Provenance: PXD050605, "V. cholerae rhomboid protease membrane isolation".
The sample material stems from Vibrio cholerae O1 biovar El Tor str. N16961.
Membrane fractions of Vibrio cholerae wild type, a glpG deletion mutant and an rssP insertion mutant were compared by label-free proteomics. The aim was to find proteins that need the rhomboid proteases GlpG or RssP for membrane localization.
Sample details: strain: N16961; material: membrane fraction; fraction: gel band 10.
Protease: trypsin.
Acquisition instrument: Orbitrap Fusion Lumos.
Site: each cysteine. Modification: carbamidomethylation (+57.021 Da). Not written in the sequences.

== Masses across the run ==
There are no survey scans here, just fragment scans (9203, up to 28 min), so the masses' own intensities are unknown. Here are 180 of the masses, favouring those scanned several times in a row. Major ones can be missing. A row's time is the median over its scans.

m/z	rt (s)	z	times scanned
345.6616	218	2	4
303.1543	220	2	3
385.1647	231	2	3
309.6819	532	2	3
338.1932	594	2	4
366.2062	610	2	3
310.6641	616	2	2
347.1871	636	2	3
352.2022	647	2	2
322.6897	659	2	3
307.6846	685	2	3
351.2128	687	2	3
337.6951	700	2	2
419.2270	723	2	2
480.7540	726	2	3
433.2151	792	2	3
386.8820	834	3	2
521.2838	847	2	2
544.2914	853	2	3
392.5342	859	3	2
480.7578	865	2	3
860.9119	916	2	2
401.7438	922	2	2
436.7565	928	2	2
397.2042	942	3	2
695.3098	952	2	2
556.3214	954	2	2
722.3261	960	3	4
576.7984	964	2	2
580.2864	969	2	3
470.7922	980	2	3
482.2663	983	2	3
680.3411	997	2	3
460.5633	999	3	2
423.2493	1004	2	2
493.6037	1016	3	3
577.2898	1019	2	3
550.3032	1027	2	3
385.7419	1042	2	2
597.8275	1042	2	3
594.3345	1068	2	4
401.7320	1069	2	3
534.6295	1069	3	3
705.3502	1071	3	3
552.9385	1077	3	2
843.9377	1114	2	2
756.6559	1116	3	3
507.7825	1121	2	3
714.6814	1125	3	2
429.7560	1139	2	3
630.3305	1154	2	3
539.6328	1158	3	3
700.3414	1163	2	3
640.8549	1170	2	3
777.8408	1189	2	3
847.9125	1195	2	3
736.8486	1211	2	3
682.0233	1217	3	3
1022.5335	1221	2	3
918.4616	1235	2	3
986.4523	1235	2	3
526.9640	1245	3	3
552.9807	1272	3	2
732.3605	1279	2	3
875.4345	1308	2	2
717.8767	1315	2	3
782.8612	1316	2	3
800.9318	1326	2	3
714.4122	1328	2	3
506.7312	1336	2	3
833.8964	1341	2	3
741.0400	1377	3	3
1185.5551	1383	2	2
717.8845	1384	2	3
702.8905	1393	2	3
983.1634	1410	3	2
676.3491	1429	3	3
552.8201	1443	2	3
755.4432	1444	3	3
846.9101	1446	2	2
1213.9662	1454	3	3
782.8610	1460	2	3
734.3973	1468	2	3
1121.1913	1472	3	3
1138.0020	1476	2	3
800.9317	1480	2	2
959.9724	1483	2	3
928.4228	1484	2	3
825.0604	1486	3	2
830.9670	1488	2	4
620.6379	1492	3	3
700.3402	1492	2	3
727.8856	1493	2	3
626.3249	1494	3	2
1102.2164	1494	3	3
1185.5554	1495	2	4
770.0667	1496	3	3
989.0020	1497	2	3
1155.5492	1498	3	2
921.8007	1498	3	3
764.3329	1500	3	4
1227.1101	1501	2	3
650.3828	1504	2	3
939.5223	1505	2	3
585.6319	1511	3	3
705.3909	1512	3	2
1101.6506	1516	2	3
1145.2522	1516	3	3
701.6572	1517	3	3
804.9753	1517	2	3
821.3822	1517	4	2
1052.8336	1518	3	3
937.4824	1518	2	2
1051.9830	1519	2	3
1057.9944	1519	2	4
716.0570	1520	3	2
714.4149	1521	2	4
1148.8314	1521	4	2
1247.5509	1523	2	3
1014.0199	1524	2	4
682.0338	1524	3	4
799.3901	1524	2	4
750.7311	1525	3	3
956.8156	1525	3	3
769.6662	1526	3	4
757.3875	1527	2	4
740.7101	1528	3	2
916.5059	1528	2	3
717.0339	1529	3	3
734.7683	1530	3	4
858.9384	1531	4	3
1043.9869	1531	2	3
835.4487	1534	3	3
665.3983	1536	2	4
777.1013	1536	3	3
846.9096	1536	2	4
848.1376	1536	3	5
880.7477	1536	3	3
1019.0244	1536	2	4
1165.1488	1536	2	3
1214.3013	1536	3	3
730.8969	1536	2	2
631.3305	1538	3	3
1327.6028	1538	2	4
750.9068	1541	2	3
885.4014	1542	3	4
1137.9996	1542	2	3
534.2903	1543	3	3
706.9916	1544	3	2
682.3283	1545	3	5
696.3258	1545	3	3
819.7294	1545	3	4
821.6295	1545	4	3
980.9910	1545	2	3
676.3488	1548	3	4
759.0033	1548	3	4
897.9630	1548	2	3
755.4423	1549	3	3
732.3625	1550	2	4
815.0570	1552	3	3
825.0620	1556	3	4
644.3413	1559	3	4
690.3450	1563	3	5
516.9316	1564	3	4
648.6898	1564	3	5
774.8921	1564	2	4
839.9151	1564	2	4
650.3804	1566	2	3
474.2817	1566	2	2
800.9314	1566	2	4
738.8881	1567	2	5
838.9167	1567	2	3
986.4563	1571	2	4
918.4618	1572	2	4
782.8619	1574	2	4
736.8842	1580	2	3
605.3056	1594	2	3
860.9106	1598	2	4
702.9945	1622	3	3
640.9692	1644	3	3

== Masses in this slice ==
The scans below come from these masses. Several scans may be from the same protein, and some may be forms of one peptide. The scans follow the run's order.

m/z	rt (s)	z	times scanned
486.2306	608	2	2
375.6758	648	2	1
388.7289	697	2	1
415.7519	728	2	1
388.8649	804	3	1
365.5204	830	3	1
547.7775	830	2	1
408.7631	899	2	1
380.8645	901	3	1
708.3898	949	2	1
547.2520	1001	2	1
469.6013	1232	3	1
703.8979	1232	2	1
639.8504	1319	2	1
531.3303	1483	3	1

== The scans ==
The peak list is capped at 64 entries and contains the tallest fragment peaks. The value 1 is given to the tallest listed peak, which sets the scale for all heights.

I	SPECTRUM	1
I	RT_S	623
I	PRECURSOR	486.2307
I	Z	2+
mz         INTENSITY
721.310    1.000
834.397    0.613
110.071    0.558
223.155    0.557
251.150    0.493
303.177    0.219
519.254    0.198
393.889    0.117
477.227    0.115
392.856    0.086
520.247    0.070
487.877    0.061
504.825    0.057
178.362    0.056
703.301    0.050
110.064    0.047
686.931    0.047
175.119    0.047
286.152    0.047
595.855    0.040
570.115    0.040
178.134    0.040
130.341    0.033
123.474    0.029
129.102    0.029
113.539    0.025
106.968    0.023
Best candidate: HLSDSEQR (0.99)
Source protein: Cyclic GMP-AMP synthase (dncV, Q9KVG7)
Fragment matches: 110.071 (Imm-H) | 175.119 (y1) | 223.155 (a2) | 251.150 (b2) | 286.152 (y2-NH3) | 303.177 (y2) | 477.227 (parent-H2O++) | 519.254 (y4) | 703.301 (y6-H2O) | 721.310 (y6) | 834.397 (y7)

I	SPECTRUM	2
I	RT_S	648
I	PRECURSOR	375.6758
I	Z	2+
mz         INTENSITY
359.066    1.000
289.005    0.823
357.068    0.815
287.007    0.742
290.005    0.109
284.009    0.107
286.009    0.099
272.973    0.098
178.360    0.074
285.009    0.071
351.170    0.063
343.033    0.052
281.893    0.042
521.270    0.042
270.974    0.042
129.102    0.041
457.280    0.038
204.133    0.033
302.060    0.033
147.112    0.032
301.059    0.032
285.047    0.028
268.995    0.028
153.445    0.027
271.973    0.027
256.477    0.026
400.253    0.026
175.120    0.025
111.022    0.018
Best candidate: NDGLM(+15.99)GK (0.80); else something else (0.20)
Source protein: Cyclic GMP-AMP synthase (dncV, Q9KVG7), if the peptide is right
Fragment matches: 129.102 (y1-H2O) | 147.112 (y1) | 204.133 (y2) | 351.170 (y3) | 400.253 (y4-CH4SO) | 457.280 (y5-CH4SO) | 521.270 (y5)

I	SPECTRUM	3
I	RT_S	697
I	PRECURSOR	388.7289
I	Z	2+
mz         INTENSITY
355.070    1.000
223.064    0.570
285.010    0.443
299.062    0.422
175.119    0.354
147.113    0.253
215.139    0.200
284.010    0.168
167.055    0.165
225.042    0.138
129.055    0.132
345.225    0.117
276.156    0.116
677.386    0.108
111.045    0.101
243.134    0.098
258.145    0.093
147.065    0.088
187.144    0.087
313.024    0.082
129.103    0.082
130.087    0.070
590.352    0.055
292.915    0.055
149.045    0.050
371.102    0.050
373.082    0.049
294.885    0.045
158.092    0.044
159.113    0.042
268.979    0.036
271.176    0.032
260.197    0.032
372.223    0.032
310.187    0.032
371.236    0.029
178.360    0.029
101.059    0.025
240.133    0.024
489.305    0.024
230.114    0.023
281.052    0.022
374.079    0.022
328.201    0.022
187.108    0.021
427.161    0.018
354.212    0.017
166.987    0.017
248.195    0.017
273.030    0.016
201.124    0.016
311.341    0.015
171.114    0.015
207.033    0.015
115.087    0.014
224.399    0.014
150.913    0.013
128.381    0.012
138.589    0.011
Best candidate: VSTTQIK (0.90)
Source protein: Cyclic GMP-AMP synthase (dncV, Q9KVG7)
Fragment matches: 129.103 (y1-H2O) | 130.087 (y1-NH3) | 147.113 (y1) | 159.113 (a2) | 187.108 (b2) | 260.197 (y2) | 489.305 (y4) | 590.352 (y5) | 677.386 (y6)

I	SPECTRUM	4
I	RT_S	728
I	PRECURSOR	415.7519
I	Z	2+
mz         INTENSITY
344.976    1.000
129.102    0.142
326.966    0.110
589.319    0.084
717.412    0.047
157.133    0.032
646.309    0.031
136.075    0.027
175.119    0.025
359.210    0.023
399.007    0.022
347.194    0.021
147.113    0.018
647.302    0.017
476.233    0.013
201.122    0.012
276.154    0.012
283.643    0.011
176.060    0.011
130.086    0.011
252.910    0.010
Best candidate: IKIEAEK (0.90)
Source protein: Cyclic GMP-AMP synthase (dncV, Q9KVG7)
Fragment matches: 129.102 (y1-H2O) | 130.086 (y1-NH3) | 147.113 (y1) | 276.154 (y2) | 347.194 (y3) | 359.210 (y6++) | 476.233 (y4) | 589.319 (y5) | 717.412 (y6)

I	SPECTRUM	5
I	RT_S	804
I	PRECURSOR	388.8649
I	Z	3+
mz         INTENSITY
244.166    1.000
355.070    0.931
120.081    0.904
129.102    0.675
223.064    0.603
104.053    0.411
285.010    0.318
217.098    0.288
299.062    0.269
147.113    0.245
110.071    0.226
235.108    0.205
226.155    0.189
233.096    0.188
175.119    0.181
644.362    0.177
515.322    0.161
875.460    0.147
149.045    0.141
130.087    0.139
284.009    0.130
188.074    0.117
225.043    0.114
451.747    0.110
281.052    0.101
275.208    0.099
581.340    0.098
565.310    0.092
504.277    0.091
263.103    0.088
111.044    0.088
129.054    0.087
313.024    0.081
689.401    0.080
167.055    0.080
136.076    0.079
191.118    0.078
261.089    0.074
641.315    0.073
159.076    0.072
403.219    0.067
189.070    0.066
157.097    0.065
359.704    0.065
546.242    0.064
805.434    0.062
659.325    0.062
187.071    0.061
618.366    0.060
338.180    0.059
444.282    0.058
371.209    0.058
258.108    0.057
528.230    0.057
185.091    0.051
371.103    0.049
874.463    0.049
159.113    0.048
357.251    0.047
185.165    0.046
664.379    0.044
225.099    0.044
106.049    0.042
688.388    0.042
Best candidate: FDPSHHSLPK (0.99)
Source protein: 1-deoxy-D-xylulose-5-phosphate synthase (dxs, Q9KTL3)
Fragment matches: 110.071 (Imm-H) | 120.081 (Imm-F) | 129.102 (y1-H2O) | 130.087 (y1-NH3) | 147.113 (y1) | 226.155 (y2-H2O) | 235.108 (a2) | 244.166 (y2) | 263.103 (b2) | 338.180 (internal HSL) | 357.251 (y3) | 359.704 (y6++) | 403.219 (y7++) | 444.282 (y4) | 451.747 (y8++) | 546.242 (internal PSHHS) | 581.340 (y5) | 659.325 (internal PSHHSL) | 805.434 (y7)

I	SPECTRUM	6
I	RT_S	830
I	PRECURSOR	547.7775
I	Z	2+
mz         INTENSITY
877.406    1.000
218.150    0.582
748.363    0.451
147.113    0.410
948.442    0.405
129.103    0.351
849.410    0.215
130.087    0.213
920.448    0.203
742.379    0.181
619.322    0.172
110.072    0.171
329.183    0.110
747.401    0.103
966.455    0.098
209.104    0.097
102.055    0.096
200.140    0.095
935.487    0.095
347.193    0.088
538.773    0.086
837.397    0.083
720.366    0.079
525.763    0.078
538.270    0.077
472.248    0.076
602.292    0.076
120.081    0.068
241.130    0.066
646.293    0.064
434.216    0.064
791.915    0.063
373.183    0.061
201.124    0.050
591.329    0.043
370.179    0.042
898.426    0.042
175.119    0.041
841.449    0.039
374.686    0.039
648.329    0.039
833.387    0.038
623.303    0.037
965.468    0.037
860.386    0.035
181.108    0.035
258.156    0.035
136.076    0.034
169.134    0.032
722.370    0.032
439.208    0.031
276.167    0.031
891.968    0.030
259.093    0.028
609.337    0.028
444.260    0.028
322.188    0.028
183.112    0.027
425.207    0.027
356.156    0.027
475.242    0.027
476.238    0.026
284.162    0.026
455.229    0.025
Best candidate: TRDVFEEAK (0.99)
Source protein: Cyclic GMP-AMP synthase (dncV, Q9KVG7)
Fragment matches: 102.055 (Imm-E) | 120.081 (Imm-F) | 129.103 (y1-H2O) | 130.087 (y1-NH3) | 147.113 (y1) | 200.140 (y2-H2O) | 201.124 (y2-NH3) | 218.150 (y2) | 241.130 (b2-NH3) | 258.156 (b2) | 259.093 (internal EE) | 329.183 (y3-H2O) | 347.193 (y3) | 356.156 (b3-NH3) | 373.183 (b3) | 374.686 (b6++) | 439.208 (b7++) | 444.260 (a4) | 455.229 (b4-NH3) | 472.248 (b4) | 476.238 (y4) | 538.773 (parent-H2O++) | 591.329 (a5) | 602.292 (b5-NH3) | 619.322 (b5) | 623.303 (y5) | 720.366 (a6) | 722.370 (y6) | 748.363 (b6) | 837.397 (y7) | 849.410 (a7) | 860.386 (b7-NH3) | 877.406 (b7) | 920.448 (a8) | 948.442 (b8)

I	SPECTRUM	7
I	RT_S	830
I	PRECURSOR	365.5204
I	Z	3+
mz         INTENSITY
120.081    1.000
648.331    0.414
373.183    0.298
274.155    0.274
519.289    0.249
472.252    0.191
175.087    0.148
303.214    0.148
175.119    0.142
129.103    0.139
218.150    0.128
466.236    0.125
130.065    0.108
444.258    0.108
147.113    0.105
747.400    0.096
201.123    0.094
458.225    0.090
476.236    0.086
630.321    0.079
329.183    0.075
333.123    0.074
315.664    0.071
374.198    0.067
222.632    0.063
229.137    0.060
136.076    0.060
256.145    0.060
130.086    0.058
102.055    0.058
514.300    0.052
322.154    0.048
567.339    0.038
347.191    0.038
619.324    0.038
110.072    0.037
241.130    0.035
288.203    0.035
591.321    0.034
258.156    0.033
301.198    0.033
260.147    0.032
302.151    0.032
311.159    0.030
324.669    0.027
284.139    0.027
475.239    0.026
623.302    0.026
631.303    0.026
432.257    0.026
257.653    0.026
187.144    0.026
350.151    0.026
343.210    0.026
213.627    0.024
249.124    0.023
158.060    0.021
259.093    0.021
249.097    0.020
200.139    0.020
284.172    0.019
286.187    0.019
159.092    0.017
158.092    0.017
The same neutral mass as scan 6, in a different charge state and at about the same time. Shared peaks include scan 6's b3, b4, b5, y1, y2, y3, y4 and y5.
Best candidate: TRDVFEEAK (0.99)
Source protein: Cyclic GMP-AMP synthase (dncV, Q9KVG7)
Fragment matches: 102.055 (Imm-E) | 120.081 (Imm-F) | 129.103 (y1-H2O) | 130.086 (y1-NH3) | 147.113 (y1) | 200.139 (y2-H2O) | 201.123 (y2-NH3) | 218.150 (y2) | 241.130 (b2-NH3) | 258.156 (b2) | 259.093 (internal EE) | 329.183 (y3-H2O) | 347.191 (y3) | 373.183 (b3) | 444.258 (a4) | 458.225 (y4-H2O) | 472.252 (b4) | 476.236 (y4) | 619.324 (b5) | 623.302 (y5)

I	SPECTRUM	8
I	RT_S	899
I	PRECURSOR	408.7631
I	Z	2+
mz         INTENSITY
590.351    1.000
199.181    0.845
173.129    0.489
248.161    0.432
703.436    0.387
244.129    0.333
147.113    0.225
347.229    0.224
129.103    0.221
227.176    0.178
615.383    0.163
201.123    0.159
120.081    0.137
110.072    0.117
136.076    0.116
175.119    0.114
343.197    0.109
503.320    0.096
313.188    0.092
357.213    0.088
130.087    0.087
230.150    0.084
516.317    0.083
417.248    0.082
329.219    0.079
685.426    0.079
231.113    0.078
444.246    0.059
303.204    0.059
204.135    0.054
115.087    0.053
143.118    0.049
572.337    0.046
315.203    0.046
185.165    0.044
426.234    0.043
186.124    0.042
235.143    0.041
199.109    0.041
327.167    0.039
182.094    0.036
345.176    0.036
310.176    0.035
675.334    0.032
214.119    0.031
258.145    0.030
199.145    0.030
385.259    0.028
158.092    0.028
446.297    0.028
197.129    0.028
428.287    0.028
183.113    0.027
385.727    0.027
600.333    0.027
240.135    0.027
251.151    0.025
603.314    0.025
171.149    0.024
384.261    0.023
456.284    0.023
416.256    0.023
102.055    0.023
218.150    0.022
Best candidate: not identified

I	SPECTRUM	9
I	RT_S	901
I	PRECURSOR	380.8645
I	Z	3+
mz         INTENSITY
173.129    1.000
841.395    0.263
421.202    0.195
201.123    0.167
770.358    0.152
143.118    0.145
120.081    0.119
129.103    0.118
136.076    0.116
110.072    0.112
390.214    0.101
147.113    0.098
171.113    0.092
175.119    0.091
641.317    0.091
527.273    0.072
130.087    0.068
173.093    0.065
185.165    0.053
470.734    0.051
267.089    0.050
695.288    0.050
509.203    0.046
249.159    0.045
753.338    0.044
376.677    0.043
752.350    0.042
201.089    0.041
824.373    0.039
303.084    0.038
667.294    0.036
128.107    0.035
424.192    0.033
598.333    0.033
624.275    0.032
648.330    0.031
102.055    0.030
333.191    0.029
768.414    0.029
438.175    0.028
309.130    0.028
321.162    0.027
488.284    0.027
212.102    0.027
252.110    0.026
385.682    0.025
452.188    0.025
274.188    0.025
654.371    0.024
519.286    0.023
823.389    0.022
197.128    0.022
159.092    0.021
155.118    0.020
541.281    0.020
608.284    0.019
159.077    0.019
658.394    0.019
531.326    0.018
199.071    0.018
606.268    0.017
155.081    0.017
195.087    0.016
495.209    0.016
Best candidate: SLVAENHGWK (0.99)
Source protein: Cyclic GMP-AMP synthase (dncV, Q9KVG7)
Fragment matches: 102.055 (Imm-E) | 110.072 (Imm-H) | 129.103 (y1-H2O) | 130.087 (y1-NH3) | 143.118 (internal VA-CO) | 147.113 (y1) | 159.092 (Imm-W) | 171.113 (internal VA) | 173.129 (a2) | 195.087 (internal HG) | 201.123 (b2) | 252.110 (internal NH) | 309.130 (internal NHG) | 321.162 (y5++) | 333.191 (y2) | 376.677 (y6-H2O++) | 385.682 (y6++) | 390.214 (y3) | 421.202 (y7++) | 438.175 (internal ENHG) | 452.188 (internal AENH) | 470.734 (y8++) | 495.209 (internal NHGW) | 527.273 (y4) | 641.317 (y5) | 752.350 (y6-H2O) | 753.338 (y6-NH3) | 770.358 (y6) | 823.389 (y7-H2O) | 824.373 (y7-NH3) | 841.395 (y7)

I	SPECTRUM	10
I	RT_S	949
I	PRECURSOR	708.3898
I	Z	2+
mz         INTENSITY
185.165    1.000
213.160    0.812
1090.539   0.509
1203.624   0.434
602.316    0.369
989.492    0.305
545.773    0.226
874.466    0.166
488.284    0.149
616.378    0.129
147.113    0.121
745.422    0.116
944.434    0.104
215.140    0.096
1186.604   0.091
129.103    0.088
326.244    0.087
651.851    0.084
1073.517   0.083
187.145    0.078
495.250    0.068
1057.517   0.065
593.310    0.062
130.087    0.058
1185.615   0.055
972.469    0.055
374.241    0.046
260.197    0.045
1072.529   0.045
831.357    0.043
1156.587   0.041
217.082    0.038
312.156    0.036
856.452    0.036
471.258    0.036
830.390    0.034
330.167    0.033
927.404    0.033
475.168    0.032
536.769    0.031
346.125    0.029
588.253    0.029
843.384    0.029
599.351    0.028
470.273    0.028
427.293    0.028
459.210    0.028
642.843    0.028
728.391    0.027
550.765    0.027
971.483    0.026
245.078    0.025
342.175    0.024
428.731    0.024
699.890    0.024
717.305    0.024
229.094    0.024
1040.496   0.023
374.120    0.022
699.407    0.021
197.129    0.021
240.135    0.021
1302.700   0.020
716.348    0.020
Best candidate: LVLTDEEKNNLK (0.99)
Source protein: Cyclic GMP-AMP synthase (dncV, Q9KVG7)
Fragment matches: 129.103 (y1-H2O) | 130.087 (y1-NH3) | 147.113 (y1) | 185.165 (a2) | 187.145 (internal LT-CO) | 197.129 (internal LT-H2O) | 213.160 (b2) | 215.140 (internal LT) | 217.082 (internal TD) | 229.094 (internal NN) | 245.078 (internal DE) | 260.197 (y2) | 312.156 (internal LTD-H2O) | 326.244 (b3) | 330.167 (internal LTD) | 342.175 (internal NNL) | 346.125 (internal TDE) | 374.120 (internal DEE) | 374.241 (y3) | 427.293 (b4) | 428.731 (y7-H2O++) | 459.210 (internal LTDE) | 470.273 (y4-H2O) | 471.258 (y4-NH3) | 475.168 (internal TDEE) | 488.284 (y4) | 495.250 (y8++) | 536.769 (y9-H2O++) | 545.773 (y9++) | 593.310 (y10-H2O++) | 599.351 (y5-NH3) | 602.316 (y10++) | 616.378 (y5) | 642.843 (y11-H2O++) | 651.851 (y11++) | 728.391 (y6-NH3) | 745.422 (y6) | 856.452 (y7-H2O) | 874.466 (y7) | 971.483 (y8-H2O) | 972.469 (y8-NH3) | 989.492 (y8) | 1072.529 (y9-H2O) | 1073.517 (y9-NH3) | 1090.539 (y9) | 1156.587 (b10) | 1185.615 (y10-H2O) | 1186.604 (y10-NH3) | 1203.624 (y10) | 1302.700 (y11)

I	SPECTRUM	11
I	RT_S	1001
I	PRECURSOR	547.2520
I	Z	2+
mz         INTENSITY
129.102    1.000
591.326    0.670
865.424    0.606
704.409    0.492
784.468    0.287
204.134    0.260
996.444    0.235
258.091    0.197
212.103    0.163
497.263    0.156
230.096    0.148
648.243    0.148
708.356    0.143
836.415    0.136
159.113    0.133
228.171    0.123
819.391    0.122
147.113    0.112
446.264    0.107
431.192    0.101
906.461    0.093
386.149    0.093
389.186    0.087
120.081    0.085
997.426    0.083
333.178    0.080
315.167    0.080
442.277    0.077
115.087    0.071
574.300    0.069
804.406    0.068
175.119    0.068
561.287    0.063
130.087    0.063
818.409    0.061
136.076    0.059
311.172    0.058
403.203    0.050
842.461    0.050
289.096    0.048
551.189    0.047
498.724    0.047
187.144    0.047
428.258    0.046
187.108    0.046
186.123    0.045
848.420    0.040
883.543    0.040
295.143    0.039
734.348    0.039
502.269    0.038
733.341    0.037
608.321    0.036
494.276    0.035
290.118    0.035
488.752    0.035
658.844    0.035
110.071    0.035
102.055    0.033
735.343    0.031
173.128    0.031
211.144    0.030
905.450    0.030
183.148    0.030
Best candidate: no reliable match

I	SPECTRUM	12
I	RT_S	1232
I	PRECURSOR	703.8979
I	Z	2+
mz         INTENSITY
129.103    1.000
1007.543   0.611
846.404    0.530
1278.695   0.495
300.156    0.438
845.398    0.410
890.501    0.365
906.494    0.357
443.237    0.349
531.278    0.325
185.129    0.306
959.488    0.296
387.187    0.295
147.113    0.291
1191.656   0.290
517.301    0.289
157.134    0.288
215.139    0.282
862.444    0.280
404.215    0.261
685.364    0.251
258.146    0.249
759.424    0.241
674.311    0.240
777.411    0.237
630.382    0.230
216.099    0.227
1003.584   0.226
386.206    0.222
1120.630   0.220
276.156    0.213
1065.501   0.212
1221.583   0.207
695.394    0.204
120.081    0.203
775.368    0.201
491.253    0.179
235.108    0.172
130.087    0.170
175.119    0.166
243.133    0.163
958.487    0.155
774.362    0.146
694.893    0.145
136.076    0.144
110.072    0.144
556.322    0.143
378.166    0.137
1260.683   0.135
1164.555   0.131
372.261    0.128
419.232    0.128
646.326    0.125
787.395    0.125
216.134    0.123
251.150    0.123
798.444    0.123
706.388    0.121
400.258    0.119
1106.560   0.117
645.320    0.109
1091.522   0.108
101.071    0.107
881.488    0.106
Best candidate: KSALTFEIIQEK (0.99)
Source protein: Cyclic GMP-AMP synthase (dncV, Q9KVG7)
Fragment matches: 101.071 (Imm-Q) | 120.081 (Imm-F) | 129.103 (y1-H2O) | 130.087 (y1-NH3) | 147.113 (y1) | 215.139 (internal LT) | 216.134 (b2) | 243.133 (internal EI) | 258.146 (y2-H2O) | 276.156 (y2) | 372.261 (a4) | 378.166 (internal TFE) | 386.206 (y3-H2O) | 387.187 (y3-NH3) | 400.258 (b4) | 404.215 (y3) | 491.253 (internal LTFE) | 517.301 (y4) | 630.382 (y5) | 694.893 (parent-H2O++) | 695.394 (parent-H2O++ isotope) | 759.424 (y6) | 777.411 (b7) | 890.501 (b8) | 906.494 (y7) | 1003.584 (b9) | 1007.543 (y8) | 1120.630 (y9) | 1191.656 (y10) | 1260.683 (b11) | 1278.695 (y11)
Probable co-eluting peptide: LADFLAENPSEAK, 2+, precursor 702.85. Ions: 185.129 (b2) | 300.156 (b3) | 531.278 (y5) | 645.320 (y6) | 774.362 (y7) | 845.398 (y8) | 958.487 (y9)

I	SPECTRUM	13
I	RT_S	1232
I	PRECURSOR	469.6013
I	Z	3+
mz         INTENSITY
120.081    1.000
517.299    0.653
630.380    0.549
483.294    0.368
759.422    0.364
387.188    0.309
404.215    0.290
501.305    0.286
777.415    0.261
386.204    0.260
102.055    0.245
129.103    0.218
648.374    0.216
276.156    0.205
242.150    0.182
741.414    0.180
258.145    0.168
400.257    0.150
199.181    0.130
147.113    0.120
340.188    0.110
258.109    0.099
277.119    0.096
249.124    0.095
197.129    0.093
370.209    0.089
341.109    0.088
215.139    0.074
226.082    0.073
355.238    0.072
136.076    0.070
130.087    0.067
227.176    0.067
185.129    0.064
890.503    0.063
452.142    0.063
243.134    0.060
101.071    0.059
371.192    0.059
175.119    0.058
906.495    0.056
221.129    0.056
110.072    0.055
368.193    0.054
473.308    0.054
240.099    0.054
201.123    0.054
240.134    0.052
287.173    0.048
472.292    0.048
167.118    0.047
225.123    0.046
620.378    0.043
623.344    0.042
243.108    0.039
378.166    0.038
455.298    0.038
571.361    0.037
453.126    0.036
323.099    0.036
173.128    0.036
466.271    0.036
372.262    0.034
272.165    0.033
The same neutral mass as scan 12, at another charge and at about the same time. Recurring here: that scan's b8, y1, y2, y3, y4, y5, y6 and y7.
Best candidate: KSALTFEIIQEK (0.99)
Source protein: Cyclic GMP-AMP synthase (dncV, Q9KVG7)
Fragment matches: 101.071 (Imm-Q) | 102.055 (Imm-E) | 120.081 (Imm-F) | 129.103 (y1-H2O) | 130.087 (y1-NH3) | 147.113 (y1) | 185.129 (internal AL) | 197.129 (internal LT-H2O) | 199.181 (internal II-CO) | 215.139 (internal LT) | 221.129 (internal TF-CO) | 225.123 (internal EI-H2O) | 227.176 (internal II) | 240.099 (internal QE-H2O) | 242.150 (b5-H2O++) | 243.134 (internal EI) | 249.124 (internal TF) | 258.109 (internal QE) | 258.145 (y2-H2O) | 276.156 (y2) | 277.119 (internal FE) | 287.173 (b3) | 371.192 (internal IQE) | 372.262 (a4) | 378.166 (internal TFE) | 386.204 (y3-H2O) | 387.188 (y3-NH3) | 400.257 (b4) | 404.215 (y3) | 473.308 (a5) | 483.294 (b5-H2O) | 501.305 (b5) | 517.299 (y4) | 620.378 (a6) | 630.380 (y5) | 648.374 (b6) | 741.414 (y6-H2O) | 759.422 (y6) | 777.415 (b7) | 890.503 (b8) | 906.495 (y7)

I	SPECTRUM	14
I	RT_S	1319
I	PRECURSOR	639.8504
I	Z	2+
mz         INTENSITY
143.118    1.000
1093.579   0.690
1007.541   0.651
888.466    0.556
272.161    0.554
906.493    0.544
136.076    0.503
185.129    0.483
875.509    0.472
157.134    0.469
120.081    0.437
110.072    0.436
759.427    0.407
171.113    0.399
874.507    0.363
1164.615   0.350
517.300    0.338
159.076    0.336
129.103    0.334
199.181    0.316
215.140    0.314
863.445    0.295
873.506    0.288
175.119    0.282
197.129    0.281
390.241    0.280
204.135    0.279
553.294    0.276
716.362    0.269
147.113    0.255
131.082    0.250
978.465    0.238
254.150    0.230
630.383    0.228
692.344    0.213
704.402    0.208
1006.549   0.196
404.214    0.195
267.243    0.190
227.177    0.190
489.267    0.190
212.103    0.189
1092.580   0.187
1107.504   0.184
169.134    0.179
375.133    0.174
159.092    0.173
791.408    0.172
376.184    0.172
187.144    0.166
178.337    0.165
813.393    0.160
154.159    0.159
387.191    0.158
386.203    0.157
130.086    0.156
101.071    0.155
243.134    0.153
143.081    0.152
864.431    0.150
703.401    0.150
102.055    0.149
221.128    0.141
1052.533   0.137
Compared with scan 12, the neutral mass is about 128.10 Da lighter. Recurring here: scan 12's y1, y3, y4, y5, y6, y7 and y8. Shifted by that mass: scan 12's b4 to 272.161 (b3 here).
Best candidate: SALTFEIIQEK (0.99)
Source protein: Cyclic GMP-AMP synthase (dncV, Q9KVG7)
Fragment matches: 101.071 (Imm-Q) | 102.055 (Imm-E) | 120.081 (Imm-F) | 129.103 (y1-H2O) | 130.086 (y1-NH3) | 131.082 (a2) | 147.113 (y1) | 159.076 (b2) | 254.150 (b3-H2O) | 272.161 (b3) | 386.203 (y3-H2O) | 387.191 (y3-NH3) | 404.214 (y3) | 517.300 (y4) | 630.383 (y5) | 759.427 (y6) | 906.493 (y7) | 1007.541 (y8)

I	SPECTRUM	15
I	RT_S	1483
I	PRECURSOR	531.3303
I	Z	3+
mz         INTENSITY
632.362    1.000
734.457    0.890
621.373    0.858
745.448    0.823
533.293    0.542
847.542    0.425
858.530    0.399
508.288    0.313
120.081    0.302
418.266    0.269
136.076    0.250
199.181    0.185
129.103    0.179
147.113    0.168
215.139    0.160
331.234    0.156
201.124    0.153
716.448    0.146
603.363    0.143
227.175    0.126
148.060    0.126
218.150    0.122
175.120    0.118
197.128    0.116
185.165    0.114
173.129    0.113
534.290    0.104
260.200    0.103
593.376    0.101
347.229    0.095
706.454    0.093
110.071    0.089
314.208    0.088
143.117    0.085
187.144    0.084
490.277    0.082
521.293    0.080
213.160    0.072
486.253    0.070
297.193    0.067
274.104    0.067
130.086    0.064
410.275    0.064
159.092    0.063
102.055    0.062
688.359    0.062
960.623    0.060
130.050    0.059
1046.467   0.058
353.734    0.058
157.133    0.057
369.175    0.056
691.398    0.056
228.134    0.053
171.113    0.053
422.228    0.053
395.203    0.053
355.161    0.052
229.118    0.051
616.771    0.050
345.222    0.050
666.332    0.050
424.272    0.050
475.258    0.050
Best candidate: IGHSLLILLVDASLK (0.99)
Source protein: Cyclic GMP-AMP synthase (dncV, Q9KVG7)
Fragment matches: 110.071 (Imm-H) | 129.103 (y1-H2O) | 130.086 (y1-NH3) | 143.117 (a2) | 147.113 (y1) | 171.113 (b2) | 185.165 (internal LV-CO) | 199.181 (internal LL-CO) | 201.124 (y4-NH3++) | 213.160 (internal LV) | 227.175 (internal LL) | 260.200 (y2) | 274.104 (internal DAS) | 314.208 (internal SLL) | 347.229 (y3) | 395.203 (b4) | 418.266 (y4) | 424.272 (b8++) | 490.277 (b5-H2O) | 508.288 (b5) | 533.293 (y5) | 593.376 (a6) | 603.363 (b6-H2O) | 621.373 (b6) | 632.362 (y6) | 716.448 (b7-H2O) | 734.457 (b7) | 745.448 (y7) | 847.542 (b8) | 858.530 (y8) | 960.623 (b9)

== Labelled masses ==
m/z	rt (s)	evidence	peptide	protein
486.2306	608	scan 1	HLSDSEQR	dncV
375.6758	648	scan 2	NDGLM(+15.99)GK (uncertain)	dncV, if the peptide is right
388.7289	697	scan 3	VSTTQIK	dncV
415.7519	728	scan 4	IKIEAEK	dncV
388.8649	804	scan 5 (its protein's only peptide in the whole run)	FDPSHHSLPK	dxs (rests on one peptide)
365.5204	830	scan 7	TRDVFEEAK	dncV
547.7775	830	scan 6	TRDVFEEAK	dncV
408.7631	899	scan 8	not assigned	-
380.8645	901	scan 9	SLVAENHGWK	dncV
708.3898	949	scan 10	LVLTDEEKNNLK	dncV
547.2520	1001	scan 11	not assigned	-
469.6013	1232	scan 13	KSALTFEIIQEK	dncV
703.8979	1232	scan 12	KSALTFEIIQEK	dncV
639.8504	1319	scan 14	SALTFEIIQEK	dncV
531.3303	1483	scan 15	IGHSLLILLVDASLK	dncV

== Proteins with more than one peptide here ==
- Scans 1, 3, 4, 6, 7, 9, 10, 12, 13, 14 and 15: 9 peptides of Cyclic GMP-AMP synthase (dncV, Q9KVG7). These scans cover residues 22-33, 43-51, 59-85, 149-173 and 183-189 of its 436 residues. Scan 2 may belong here too.